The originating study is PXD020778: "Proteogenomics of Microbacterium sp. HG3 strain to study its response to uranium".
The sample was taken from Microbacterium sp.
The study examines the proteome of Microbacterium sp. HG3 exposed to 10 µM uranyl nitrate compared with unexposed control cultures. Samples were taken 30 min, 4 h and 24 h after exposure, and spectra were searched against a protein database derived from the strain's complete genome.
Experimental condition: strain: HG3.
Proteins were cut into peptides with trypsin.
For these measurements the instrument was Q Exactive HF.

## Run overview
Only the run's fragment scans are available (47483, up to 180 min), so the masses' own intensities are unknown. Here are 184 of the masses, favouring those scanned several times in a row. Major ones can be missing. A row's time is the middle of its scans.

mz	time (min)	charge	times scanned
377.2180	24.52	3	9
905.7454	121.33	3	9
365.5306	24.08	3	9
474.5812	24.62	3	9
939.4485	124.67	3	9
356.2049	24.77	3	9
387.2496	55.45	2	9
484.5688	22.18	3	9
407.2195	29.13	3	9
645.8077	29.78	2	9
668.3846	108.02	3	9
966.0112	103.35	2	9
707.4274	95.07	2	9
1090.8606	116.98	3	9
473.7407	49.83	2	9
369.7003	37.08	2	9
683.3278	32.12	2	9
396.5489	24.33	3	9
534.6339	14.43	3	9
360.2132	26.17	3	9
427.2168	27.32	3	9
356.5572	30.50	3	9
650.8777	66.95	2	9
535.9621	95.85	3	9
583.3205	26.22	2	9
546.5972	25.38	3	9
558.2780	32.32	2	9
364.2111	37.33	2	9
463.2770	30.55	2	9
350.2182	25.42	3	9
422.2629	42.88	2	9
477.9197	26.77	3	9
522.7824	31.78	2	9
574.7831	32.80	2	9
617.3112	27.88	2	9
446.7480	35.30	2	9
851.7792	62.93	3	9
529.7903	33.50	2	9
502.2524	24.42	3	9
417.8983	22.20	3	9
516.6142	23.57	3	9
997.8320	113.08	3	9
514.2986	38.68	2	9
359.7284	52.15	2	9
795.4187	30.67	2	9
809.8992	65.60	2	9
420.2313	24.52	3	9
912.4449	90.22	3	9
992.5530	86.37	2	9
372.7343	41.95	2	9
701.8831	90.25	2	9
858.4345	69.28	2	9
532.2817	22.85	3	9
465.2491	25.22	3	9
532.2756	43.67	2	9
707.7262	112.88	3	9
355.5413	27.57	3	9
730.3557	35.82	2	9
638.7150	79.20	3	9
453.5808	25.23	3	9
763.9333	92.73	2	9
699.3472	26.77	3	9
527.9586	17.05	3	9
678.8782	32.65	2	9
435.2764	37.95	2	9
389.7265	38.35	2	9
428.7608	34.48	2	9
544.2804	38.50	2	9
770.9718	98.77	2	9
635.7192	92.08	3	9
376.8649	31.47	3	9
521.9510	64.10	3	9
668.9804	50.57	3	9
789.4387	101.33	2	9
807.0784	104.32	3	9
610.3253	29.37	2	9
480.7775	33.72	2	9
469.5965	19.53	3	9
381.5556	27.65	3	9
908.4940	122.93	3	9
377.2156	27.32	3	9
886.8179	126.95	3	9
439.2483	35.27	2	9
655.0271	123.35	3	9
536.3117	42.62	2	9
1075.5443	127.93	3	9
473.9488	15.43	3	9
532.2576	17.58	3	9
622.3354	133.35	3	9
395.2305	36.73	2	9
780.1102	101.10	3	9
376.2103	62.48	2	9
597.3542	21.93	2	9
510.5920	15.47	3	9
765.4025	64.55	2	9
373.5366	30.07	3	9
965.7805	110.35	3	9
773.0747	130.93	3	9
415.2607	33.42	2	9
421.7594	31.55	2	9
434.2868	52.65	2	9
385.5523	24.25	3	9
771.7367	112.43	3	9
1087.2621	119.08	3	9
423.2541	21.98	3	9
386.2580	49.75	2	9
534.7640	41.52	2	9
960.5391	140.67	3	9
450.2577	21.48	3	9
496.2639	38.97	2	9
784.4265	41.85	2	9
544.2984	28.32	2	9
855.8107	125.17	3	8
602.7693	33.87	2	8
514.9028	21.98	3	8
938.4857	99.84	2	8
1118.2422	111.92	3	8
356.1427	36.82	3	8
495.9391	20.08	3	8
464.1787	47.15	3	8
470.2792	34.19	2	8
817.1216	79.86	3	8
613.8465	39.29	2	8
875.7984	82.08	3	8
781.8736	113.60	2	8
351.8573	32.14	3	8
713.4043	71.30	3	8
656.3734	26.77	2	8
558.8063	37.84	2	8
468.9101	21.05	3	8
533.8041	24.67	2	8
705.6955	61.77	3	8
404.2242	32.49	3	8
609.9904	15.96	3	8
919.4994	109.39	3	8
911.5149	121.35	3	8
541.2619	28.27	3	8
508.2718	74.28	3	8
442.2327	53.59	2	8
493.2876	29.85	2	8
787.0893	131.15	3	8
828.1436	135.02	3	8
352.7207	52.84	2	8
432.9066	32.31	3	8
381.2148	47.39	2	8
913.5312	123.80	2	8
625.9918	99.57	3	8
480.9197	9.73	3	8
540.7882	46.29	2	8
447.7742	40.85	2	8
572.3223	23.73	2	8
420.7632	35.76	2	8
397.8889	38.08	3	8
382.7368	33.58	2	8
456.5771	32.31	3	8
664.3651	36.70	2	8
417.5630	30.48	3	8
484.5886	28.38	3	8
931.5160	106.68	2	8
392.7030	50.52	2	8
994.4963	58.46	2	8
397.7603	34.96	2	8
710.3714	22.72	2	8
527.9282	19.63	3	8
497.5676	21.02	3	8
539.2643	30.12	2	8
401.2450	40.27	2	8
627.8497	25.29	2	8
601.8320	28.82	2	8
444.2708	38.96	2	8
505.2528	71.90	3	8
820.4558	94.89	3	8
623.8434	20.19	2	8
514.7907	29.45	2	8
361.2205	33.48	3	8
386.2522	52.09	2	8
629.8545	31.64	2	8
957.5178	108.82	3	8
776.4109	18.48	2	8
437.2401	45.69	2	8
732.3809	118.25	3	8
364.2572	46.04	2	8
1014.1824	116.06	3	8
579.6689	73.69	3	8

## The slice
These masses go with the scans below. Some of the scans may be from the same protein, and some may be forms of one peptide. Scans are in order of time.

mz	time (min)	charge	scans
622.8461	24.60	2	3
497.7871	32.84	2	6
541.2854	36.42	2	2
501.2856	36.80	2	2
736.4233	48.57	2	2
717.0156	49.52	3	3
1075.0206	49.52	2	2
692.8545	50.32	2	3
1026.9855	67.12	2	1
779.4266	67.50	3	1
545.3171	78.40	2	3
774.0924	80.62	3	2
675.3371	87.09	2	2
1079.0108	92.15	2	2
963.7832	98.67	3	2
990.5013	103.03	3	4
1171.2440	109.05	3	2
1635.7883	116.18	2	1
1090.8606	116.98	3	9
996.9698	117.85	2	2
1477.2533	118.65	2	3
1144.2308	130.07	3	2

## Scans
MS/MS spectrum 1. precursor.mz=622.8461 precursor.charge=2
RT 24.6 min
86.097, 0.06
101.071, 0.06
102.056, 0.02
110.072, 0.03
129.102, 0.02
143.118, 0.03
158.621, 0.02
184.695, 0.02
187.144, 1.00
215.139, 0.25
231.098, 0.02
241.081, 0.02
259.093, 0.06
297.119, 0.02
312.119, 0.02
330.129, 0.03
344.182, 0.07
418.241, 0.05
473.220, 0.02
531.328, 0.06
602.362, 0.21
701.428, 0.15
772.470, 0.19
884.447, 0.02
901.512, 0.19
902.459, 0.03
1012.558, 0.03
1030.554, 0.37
Matched peaks: imm. L/I 86.097, imm. E 102.056, y1-H2O 129.102, a2 187.144, b2 215.139, int(EE-CO) 231.098, int(EE-H2O) 241.081, int(EE) 259.093, int(EEA-H2O) 312.119, int(EEA) 330.129, b3 344.182, y3 418.241, b4 473.220, y4 531.328, y5 602.362, y6 701.428, y7 772.470, y8 901.512, y9 1030.554
Sequence: TIEEAVAIRDK - 0.99
Source protein: FAD-dependent oxidoreductase (PWF71_11420, A0AAJ5VEQ5, Microbacterium maritypicum)

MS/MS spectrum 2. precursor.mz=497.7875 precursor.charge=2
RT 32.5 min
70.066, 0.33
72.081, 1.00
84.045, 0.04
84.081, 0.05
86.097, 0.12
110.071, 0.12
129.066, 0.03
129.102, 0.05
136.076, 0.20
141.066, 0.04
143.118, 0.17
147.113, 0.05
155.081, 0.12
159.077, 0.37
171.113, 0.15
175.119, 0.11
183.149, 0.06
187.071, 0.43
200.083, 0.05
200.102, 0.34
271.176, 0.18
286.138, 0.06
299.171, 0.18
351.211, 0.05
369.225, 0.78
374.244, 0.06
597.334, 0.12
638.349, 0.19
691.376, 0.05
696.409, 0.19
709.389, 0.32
Matched peaks: imm. P 70.066, imm. V 72.081, imm. L/I 86.097, b2 129.066, int(AV-CO) 143.118, int(AV) 171.113, y1 175.119, b3 200.102, a4 271.176, b4 299.171, y3-H2O 351.211, y3 369.225, y5 597.334, y6 696.409
Sequence: AGAVVLDPPR - 0.99

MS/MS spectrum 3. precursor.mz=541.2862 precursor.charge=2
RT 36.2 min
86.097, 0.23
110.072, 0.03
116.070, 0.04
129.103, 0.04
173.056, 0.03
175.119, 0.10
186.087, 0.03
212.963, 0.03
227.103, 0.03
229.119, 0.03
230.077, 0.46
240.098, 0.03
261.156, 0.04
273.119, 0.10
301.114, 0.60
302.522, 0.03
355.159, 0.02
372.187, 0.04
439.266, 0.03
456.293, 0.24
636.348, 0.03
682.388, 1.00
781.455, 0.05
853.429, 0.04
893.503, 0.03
Matched peaks: imm. L/I 86.097, b2 173.056, y1 175.119, int(GGA) 186.087, int(PE) 227.103, b3 230.077, a4 273.119, b4 301.114, y4-NH3 439.266, y4 456.293, y6 682.388, y7 781.455
Sequence: DGGAVPEPALR - 0.99
Source protein: Thymidine phosphorylase (NMQ05_06255, A0ACD4B9M8, Microbacterium maritypicum)

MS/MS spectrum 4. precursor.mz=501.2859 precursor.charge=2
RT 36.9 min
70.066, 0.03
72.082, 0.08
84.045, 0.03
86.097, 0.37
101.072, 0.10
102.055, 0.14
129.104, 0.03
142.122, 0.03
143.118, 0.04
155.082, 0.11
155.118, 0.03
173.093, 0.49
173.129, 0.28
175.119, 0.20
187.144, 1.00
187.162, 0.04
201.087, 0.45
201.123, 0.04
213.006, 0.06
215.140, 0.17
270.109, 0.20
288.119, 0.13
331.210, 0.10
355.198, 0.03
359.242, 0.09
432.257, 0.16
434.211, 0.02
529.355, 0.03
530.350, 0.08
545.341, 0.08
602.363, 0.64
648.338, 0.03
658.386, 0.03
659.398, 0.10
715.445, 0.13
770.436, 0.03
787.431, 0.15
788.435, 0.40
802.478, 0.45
Against scan 1, the neutral mass is about 243.12 Da lighter. The peaks in common include scan 1's b2. Moved by the same mass: scan 1's y3 to 175.119 (y1 here), y5 to 359.242 (y3 here), y7 to 529.355 (y5 here), y8 to 658.386 (y6 here), y9 to 787.431 (y7 here).
Matched peaks: imm. V 72.082, imm. E-H2O 84.045, imm. L/I 86.097, imm. E 102.055, y1 175.119, a2 187.144, b2 215.140, y3 359.242, y5 529.355, y6 658.386, y7 787.431
Sequence: TIEEAVAIR - 0.99
Source protein: FAD-dependent oxidoreductase (PWF71_11420, A0AAJ5VEQ5, Microbacterium maritypicum)
Probable co-eluting peptide: AESLGLTGVR/2 at m/z 501.78, with b2 201.087, b3 288.119, y3 331.210, y4 432.257, y5 545.341, y6 602.363, y7 715.445, y8 802.478

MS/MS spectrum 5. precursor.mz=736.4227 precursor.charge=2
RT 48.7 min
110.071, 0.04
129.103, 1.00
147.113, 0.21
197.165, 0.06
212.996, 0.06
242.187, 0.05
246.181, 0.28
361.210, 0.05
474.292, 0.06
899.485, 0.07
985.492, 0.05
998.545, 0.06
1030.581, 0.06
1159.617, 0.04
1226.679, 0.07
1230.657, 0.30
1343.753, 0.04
Matched peaks: y1-H2O 129.103, y1 147.113, b2 242.187, y2 246.181, y3 361.210, y4 474.292, b9 899.485, b10 998.545, y10 1030.581, y11 1159.617, b12 1226.679, y12 1230.657, y13 1343.753
Sequence: KIAEGTDALVLDVK - 0.99
Source protein: Thymidine phosphorylase (NMQ05_06255, A0ACD4B9M8, Microbacterium maritypicum)

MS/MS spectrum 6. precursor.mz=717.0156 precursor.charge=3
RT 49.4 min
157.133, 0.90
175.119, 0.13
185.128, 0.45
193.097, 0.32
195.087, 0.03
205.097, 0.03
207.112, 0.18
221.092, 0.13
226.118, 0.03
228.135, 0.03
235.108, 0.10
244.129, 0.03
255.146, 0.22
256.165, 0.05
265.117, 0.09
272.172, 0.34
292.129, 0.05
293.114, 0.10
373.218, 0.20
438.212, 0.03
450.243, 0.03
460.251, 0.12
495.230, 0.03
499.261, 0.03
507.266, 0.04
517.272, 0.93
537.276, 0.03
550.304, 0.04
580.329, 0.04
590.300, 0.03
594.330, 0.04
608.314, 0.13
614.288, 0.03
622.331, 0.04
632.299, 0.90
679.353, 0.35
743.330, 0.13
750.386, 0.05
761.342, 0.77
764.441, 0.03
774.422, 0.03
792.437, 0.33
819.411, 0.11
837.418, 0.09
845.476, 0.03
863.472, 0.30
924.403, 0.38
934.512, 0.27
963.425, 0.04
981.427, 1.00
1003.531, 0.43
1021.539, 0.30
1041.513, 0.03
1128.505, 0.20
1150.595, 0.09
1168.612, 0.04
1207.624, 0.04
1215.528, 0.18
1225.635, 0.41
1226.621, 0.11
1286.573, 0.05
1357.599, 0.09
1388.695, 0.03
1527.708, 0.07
Matched peaks: a2 157.133, y1 175.119, b2 185.128, int(GY-CO) 193.097, int(GH) 195.087, int(FG) 205.097, int(SF-CO) 207.112, int(GY) 221.092, int(ATA-H2O) 226.118, int(SF) 235.108, int(ATA) 244.129, y2-NH3 255.146, b3 256.165, int(YE-CO) 265.117, y2 272.172, int(SFG) 292.129, int(YE) 293.114, y3 373.218, y4 460.251, y5-H2O 499.261, y5 517.272, y6-H2O 614.288, b7 622.331, y6 632.299, b8 679.353, y7-H2O 743.330, y7 761.342, a9 764.441, b9-H2O 774.422, b9 792.437, b10 863.472, y8 924.403, b11 934.512, y9-H2O 963.425, y9 981.427, b12-H2O 1003.531, b12 1021.539, y10 1128.505, b13-H2O 1150.595, b13 1168.612, b14-H2O 1207.624, y11 1215.528, b14 1225.635, y12 1286.573, y13 1357.599, b15 1388.695, y15 1527.708
Sequence: AIATAGHGIAASFGYEDGSTPR - 0.99

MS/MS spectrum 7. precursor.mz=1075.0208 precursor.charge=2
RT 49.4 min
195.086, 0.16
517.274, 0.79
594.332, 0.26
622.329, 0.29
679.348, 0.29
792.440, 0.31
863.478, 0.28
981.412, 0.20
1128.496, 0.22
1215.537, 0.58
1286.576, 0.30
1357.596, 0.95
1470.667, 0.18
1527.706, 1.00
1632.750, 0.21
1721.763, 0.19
The same neutral mass as scan 6, at another charge and at about the same time. The peaks in common include that scan's b10, y5, y9, y10, y11, y12, y13 and y15.
Matched peaks: int(GH) 195.086, y5 517.274, a7 594.332, b7 622.329, b8 679.348, b9 792.440, b10 863.478, y9 981.412, y10 1128.496, y11 1215.537, y12 1286.576, y13 1357.596, y14 1470.667, y15 1527.706, b17 1632.750, y17 1721.763
Sequence: AIATAGHGIAASFGYEDGSTPR - 0.90

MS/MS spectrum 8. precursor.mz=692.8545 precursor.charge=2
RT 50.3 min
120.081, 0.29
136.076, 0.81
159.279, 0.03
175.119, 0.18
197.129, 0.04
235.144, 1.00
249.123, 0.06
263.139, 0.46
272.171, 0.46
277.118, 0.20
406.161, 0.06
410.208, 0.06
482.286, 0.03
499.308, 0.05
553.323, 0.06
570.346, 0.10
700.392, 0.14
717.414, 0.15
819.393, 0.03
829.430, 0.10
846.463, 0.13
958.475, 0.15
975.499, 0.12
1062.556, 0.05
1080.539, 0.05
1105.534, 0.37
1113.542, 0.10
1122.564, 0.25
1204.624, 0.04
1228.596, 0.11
Matched peaks: imm. F 120.081, imm. Y 136.076, y1 175.119, a2 235.144, int(FE-CO) 249.123, b2 263.139, y2 272.171, int(FE) 277.118, int(FEE) 406.161, b3 410.208, y4-NH3 482.286, y4 499.308, y5-NH3 553.323, y5 570.346, y6-NH3 700.392, y6 717.414, y7-NH3 829.430, y7 846.463, y8-NH3 958.475, y8 975.499, y9-NH3 1105.534, b9 1113.542, y9 1122.564, y10-NH3 1204.624
Sequence: YVFEEFAARPR - 0.99
Source protein: FAD-dependent oxidoreductase (PWF71_11420, A0AAJ5VEQ5, Microbacterium maritypicum)

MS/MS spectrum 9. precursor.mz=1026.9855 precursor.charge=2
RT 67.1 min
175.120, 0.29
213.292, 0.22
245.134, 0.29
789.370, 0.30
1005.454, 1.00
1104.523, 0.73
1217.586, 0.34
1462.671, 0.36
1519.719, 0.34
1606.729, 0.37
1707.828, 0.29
Matched peaks: y1 175.120, b2 245.134, y7 789.370, y9 1005.454, y10 1104.523, y11 1217.586, y14 1462.671, y15 1519.719, y16 1606.729
Sequence: IMTTSGGGMLVTDDAEIADR - 0.90

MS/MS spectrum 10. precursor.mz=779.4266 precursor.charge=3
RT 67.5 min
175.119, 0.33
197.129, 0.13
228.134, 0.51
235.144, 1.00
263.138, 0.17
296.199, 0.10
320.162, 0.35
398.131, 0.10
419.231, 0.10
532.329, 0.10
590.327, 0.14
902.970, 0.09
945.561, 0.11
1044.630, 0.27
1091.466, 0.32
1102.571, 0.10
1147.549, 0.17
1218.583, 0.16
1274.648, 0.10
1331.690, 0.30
Matched peaks: y1 175.119, int(PV) 197.129, a2 235.144, b2 263.138, int(PVV) 296.199, b3 320.162, b4 419.231, y17++ 902.970, y9 1102.571
Sequence: YVGVLPVVVHGGGPQISNM(+15.99)LQR - 0.90

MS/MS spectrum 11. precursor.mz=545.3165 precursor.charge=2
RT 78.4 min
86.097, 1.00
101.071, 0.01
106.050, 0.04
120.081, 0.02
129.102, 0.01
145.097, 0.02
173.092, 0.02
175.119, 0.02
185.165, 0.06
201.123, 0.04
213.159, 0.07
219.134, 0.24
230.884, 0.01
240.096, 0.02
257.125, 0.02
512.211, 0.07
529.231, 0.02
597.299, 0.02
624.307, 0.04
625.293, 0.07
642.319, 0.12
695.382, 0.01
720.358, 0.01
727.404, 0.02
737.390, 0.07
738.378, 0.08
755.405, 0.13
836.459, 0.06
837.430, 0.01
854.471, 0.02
Matched peaks: none made
Sequence: unknown

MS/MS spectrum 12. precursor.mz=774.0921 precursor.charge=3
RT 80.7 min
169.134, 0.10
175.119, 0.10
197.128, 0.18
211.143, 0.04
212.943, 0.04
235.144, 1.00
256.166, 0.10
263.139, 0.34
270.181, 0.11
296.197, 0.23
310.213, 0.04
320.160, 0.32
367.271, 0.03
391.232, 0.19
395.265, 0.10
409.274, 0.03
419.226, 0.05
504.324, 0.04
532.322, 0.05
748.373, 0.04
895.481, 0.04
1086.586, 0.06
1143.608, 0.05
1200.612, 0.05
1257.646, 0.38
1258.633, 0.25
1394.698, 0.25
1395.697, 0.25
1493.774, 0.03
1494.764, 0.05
Against scan 10, this peptide measures about 16.00 Da lighter. Recurring here: that scan's b2, b3, b4 and y1. Shifted by that mass: that scan's y9 to 1086.586.
Matched peaks: int(PV-CO) 169.134, y1 175.119, int(PV) 197.128, int(LP) 211.143, a2 235.144, int(VGV) 256.166, b2 263.139, int(GVL) 270.181, int(PVV) 296.197, int(VLP) 310.213, b3 320.160, a4 391.232, int(PVVV) 395.265, b4 419.226, b5 532.322, y6 748.373, y9 1086.586, y10 1143.608, y11 1200.612, y12 1257.646, y13 1394.698, y13 isotope 1395.697, y14 1493.774
Sequence: YVGVLPVVVHGGGPQISNMLQR - 0.99

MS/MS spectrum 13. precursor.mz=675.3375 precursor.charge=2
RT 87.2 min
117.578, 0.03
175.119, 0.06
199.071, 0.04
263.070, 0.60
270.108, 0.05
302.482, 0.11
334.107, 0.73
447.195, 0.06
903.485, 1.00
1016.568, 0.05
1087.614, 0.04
Matched peaks: y1 175.119, b2-CH4SO 199.071, b2 263.070, b3-CH4SO 270.108, b3 334.107, b4 447.195, y8 903.485, y9 1016.568, y10 1087.614
Sequence: M(+15.99)DALPFGVAAWR - 0.90
Source protein: Thymidine phosphorylase (NMQ05_06255, A0ACD4B9M8, Microbacterium maritypicum)

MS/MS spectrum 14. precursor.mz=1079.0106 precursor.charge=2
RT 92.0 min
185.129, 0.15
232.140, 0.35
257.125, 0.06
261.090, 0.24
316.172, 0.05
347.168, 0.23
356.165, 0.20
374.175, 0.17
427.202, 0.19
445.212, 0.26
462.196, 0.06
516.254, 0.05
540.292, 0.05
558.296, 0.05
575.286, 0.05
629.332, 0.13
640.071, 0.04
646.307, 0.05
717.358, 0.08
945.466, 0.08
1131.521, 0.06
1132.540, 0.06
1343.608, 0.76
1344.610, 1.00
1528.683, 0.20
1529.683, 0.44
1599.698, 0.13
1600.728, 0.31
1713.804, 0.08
Matched peaks: int(LA) 185.129, y2 232.140, int(AGQ) 257.125, b2 261.090, y3 347.168, b3-H2O 356.165, b3 374.175, b4-H2O 427.202, b4 445.212, y4 462.196, b5-H2O 540.292, b5 558.296, y5 575.286, b6 629.332, y6 646.307, y7 717.358, y9 945.466, y11 1131.521, y13 1343.608, y13 isotope 1344.610, y15 1528.683
Sequence: EMLALAGQPDADVEAALDDGR - 0.99
Source protein: Thymidine phosphorylase (NMQ05_06255, A0ACD4B9M8, Microbacterium maritypicum)

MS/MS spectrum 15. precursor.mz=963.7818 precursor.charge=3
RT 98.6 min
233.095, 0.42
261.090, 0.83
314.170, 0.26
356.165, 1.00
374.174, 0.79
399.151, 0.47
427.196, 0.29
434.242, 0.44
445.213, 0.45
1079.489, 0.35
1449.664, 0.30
Against scan 14, this peptide measures about 732.32 Da heavier. The peaks in common include scan 14's b2, b3 and b4. Moved by the same mass: scan 14's y3 to 1079.489 (y9 here), y7 to 1449.664 (y13 here).
Matched peaks: a2 233.095, b2 261.090, b3-H2O 356.165, b3 374.174, int(PDAD) 399.151, b4-H2O 427.196, y3 434.242, b4 445.213, y9 1079.489, y13 1449.664
Sequence: EMLALAGQPDADVEAALDDGRAMDTWK - 0.60
Source protein: Thymidine phosphorylase (NMQ05_06255, A0ACD4B9M8, Microbacterium maritypicum), if the peptide is right

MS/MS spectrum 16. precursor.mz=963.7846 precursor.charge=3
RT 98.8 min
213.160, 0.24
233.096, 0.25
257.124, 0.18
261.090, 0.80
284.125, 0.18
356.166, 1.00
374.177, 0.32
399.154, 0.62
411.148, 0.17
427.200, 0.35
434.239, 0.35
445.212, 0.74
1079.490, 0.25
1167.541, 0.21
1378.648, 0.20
Compared with scan 14, the neutral mass is about 732.33 Da heavier. The peaks in common include scan 14's b2, b3 and b4. Moved by the same mass: scan 14's y3 to 1079.490 (y9 here), y6 to 1378.648 (y12 here).
Matched peaks: a2 233.096, int(AGQ) 257.124, b2 261.090, int(PDA) 284.125, b3-H2O 356.166, b3 374.177, int(PDAD) 399.154, b4-H2O 427.200, y3 434.239, b4 445.212, y9 1079.490, y12 1378.648
Sequence: EMLALAGQPDADVEAALDDGRAMDTWK - 0.60
Source protein: Thymidine phosphorylase (NMQ05_06255, A0ACD4B9M8, Microbacterium maritypicum), if the peptide is right

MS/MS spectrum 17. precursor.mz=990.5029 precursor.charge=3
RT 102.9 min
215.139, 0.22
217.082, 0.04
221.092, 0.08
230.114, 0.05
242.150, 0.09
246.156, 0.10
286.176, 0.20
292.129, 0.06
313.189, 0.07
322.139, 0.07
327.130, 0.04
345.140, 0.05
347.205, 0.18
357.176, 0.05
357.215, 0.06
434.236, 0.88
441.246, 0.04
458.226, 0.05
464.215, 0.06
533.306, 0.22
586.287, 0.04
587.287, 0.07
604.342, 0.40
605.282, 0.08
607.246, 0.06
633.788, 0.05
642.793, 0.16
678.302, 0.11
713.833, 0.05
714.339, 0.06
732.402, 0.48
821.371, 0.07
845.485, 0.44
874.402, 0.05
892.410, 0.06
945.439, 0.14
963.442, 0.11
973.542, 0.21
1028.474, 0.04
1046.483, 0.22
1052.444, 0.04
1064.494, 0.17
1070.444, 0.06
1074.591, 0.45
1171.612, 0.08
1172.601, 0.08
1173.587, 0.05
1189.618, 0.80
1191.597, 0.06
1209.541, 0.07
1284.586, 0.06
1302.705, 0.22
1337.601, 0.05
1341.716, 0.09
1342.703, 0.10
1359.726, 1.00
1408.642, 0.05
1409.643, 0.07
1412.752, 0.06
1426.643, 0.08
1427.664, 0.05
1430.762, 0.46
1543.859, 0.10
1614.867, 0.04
Matched peaks: b2 215.139, int(TD) 217.082, int(YG) 221.092, int(TQ) 230.114, int(QI) 242.150, y2 246.156, b3 286.176, int(YGA) 292.129, int(IQA) 313.189, int(TYG) 322.139, int(DTQ-H2O) 327.130, int(DTQ) 345.140, y3 347.205, int(AGID) 357.176, b4 357.215, y4 434.236, int(QIQA) 441.246, int(IDTQ) 458.226, y5 533.306, b6-H2O 587.287, y6 604.342, y7 732.402, b8 821.371, y8 845.485, b9-H2O 874.402, b9 892.410, b10-H2O 945.439, b10 963.442, y9 973.542, b11-H2O 1046.483, b11 1064.494, y10 1074.591, y11-H2O 1171.612, y11-NH3 1172.601, y11 1189.618, b12-H2O 1209.541, b13 1284.586, y12 1302.705, b14-H2O 1337.601, y13-H2O 1341.716, y13-NH3 1342.703, y13 1359.726, b15-H2O 1408.642, b15-H2O isotope 1409.643, y14-H2O 1412.752, b15 1426.643, y14 1430.762, y15 1543.859
Sequence: TLAATM(+15.99)TDAATYGAALAGIDTQIQAVSTAR - 0.99

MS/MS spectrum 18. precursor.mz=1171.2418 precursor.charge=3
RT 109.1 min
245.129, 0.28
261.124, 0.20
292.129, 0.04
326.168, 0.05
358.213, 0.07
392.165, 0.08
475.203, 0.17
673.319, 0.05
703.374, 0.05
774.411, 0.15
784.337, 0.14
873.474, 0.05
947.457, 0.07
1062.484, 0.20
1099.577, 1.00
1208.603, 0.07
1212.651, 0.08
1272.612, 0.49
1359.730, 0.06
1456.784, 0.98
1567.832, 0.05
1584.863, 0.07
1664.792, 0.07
Matched peaks: int(PF) 245.129, int(PY) 261.124, int(YQ) 292.129, int(PFL) 358.213, int(PYM) 392.165, y7 703.374, y8 774.411, int(PYMTYQ) 784.337, y9 873.474, b9 947.457, b10 1062.484, y11 1099.577, y12 1212.651, b12 1272.612, y13 1359.730, y14 1456.784, y15-NH3 1567.832, y15 1584.863
Sequence: KGEADVTM(+15.99)VDPLPYMTYQPFLPEVAAGSIEAR - 0.90
Source protein: FAD-dependent oxidoreductase (PWF71_11420, A0AAJ5VEQ5, Microbacterium maritypicum)

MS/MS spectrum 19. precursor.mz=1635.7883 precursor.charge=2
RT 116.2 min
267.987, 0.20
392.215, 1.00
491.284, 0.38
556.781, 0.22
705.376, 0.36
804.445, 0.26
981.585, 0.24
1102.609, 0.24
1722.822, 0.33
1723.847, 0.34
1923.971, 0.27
Matched peaks: y4 392.215, y5 491.284, y7 705.376, y8 804.445, y11 1102.609
Sequence: TADAGDYNLGQELTVDGTFEAGQLVDVVGTSK - 0.60

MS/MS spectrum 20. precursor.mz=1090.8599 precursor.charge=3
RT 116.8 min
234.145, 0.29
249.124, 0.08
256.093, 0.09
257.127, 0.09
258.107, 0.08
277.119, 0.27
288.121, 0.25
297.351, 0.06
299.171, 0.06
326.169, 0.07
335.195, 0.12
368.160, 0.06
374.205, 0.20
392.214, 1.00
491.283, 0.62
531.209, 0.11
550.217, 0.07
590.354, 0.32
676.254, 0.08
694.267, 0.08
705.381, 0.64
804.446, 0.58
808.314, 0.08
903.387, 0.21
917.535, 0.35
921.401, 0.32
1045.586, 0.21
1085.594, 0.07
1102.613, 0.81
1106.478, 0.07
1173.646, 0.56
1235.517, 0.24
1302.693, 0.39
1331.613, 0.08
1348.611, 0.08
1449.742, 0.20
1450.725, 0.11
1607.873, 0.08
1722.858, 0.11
Matched peaks: y2 234.145, int(TF) 249.124, int(AGQ) 257.127, int(QE) 258.107, int(FE) 277.119, b3 288.121, int(LGQ) 299.171, y3 335.195, y4-H2O 374.205, y4 392.214, y5 491.283, b6 531.209, y6 590.354, b7-H2O 676.254, b7 694.267, y7 705.381, y8 804.446, b8 808.314, b9-H2O 903.387, y9 917.535, b9 921.401, y10 1045.586, y11-NH3 1085.594, y11 1102.613, b11 1106.478, y12 1173.646, b12 1235.517, y13 1302.693, b13 1348.611, y14 1449.742, y17 1722.858
Sequence: TADAGDYNLGQELTVDGTFEAGQLVDVVGTSK - 0.99

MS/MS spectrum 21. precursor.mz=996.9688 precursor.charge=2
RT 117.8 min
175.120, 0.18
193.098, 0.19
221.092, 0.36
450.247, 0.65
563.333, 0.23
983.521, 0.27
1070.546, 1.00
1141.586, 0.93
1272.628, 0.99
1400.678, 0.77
Matched peaks: y1 175.120, a2 193.098, b2 221.092, y3 450.247, y4 563.333, y8 983.521, y9 1070.546, y10 1141.586, y11 1272.628, y12 1400.678
Sequence: GYVSDAQMASFAMAIFQR - 0.99
Source protein: Thymidine phosphorylase (NMQ05_06255, A0ACD4B9M8, Microbacterium maritypicum)

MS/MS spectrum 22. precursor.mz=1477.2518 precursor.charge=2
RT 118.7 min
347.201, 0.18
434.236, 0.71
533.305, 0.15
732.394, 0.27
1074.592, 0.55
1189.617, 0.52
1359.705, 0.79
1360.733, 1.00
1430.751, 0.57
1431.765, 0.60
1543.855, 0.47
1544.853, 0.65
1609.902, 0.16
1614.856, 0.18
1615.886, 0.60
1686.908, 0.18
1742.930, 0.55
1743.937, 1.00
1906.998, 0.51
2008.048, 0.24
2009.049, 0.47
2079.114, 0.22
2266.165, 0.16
Compared with scan 17, this peptide measures about 16.00 Da lighter. The peaks in common include scan 17's y4, y5, y7, y10, y11, y13, y14 and y15.
Matched peaks: y3 347.201, y4 434.236, y5 533.305, y7 732.394, y10 1074.592, y11 1189.617, y13 1359.705, y14 1430.751, y14 isotope 1431.765, y15 1543.855, y15 isotope 1544.853, y16 1614.856, y18 1742.930, y18 isotope 1743.937
Sequence: TLAATMTDAATYGAALAGIDTQIQAVSTAR - 0.90

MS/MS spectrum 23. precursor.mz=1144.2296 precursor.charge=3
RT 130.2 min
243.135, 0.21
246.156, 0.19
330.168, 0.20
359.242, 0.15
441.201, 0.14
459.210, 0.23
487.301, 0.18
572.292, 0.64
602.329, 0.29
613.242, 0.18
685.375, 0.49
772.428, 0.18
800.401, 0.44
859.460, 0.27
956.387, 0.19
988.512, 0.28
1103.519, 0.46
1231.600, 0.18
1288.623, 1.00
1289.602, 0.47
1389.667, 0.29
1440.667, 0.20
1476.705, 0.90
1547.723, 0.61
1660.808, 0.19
Matched peaks: none made
Sequence: no peptide assigned

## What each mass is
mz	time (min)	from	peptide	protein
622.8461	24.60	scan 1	TIEEAVAIRDK	FAD-dependent oxidoreductase (A0AAJ5VEQ5)
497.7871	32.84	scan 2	AGAVVLDPPR	-
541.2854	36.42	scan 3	DGGAVPEPALR	Thymidine phosphorylase (A0ACD4B9M8)
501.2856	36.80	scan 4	TIEEAVAIR	FAD-dependent oxidoreductase (A0AAJ5VEQ5)
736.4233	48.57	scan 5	KIAEGTDALVLDVK	Thymidine phosphorylase (A0ACD4B9M8)
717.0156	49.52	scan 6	AIATAGHGIAASFGYEDGSTPR	-
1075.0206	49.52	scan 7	AIATAGHGIAASFGYEDGSTPR	-
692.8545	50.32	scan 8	YVFEEFAARPR	FAD-dependent oxidoreductase (A0AAJ5VEQ5)
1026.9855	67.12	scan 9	IMTTSGGGMLVTDDAEIADR	-
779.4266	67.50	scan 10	YVGVLPVVVHGGGPQISNM(+15.99)LQR	-
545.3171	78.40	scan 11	unassigned	-
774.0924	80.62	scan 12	YVGVLPVVVHGGGPQISNMLQR	-
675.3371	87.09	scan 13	M(+15.99)DALPFGVAAWR	Thymidine phosphorylase (A0ACD4B9M8)
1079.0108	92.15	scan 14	EMLALAGQPDADVEAALDDGR	Thymidine phosphorylase (A0ACD4B9M8)
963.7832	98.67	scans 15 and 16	EMLALAGQPDADVEAALDDGRAMDTWK (uncertain)	Thymidine phosphorylase (A0ACD4B9M8), if the peptide is right
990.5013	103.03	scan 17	TLAATM(+15.99)TDAATYGAALAGIDTQIQAVSTAR	-
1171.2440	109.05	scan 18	KGEADVTM(+15.99)VDPLPYMTYQPFLPEVAAGSIEAR	FAD-dependent oxidoreductase (A0AAJ5VEQ5)
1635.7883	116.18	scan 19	TADAGDYNLGQELTVDGTFEAGQLVDVVGTSK (uncertain)	-
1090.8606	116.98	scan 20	TADAGDYNLGQELTVDGTFEAGQLVDVVGTSK	-
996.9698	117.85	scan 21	GYVSDAQMASFAMAIFQR	Thymidine phosphorylase (A0ACD4B9M8)
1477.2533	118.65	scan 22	TLAATMTDAATYGAALAGIDTQIQAVSTAR	-
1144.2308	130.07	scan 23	unassigned	-

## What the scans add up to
- Scans 1, 4, 8 and 18: 4 peptides of FAD-dependent oxidoreductase (PWF71_11420, A0AAJ5VEQ5, Microbacterium maritypicum). These scans cover residues 26-57, 129-139 and 429-439 of its 506 residues.
- Scans 3, 5, 13, 14 and 21: 5 peptides of Thymidine phosphorylase (NMQ05_06255, A0ACD4B9M8, Microbacterium maritypicum). These scans cover residues 24-34, 43-60, 201-214, 291-311 and 351-362 of its 437 residues. Scans 15 and 16 may belong here too.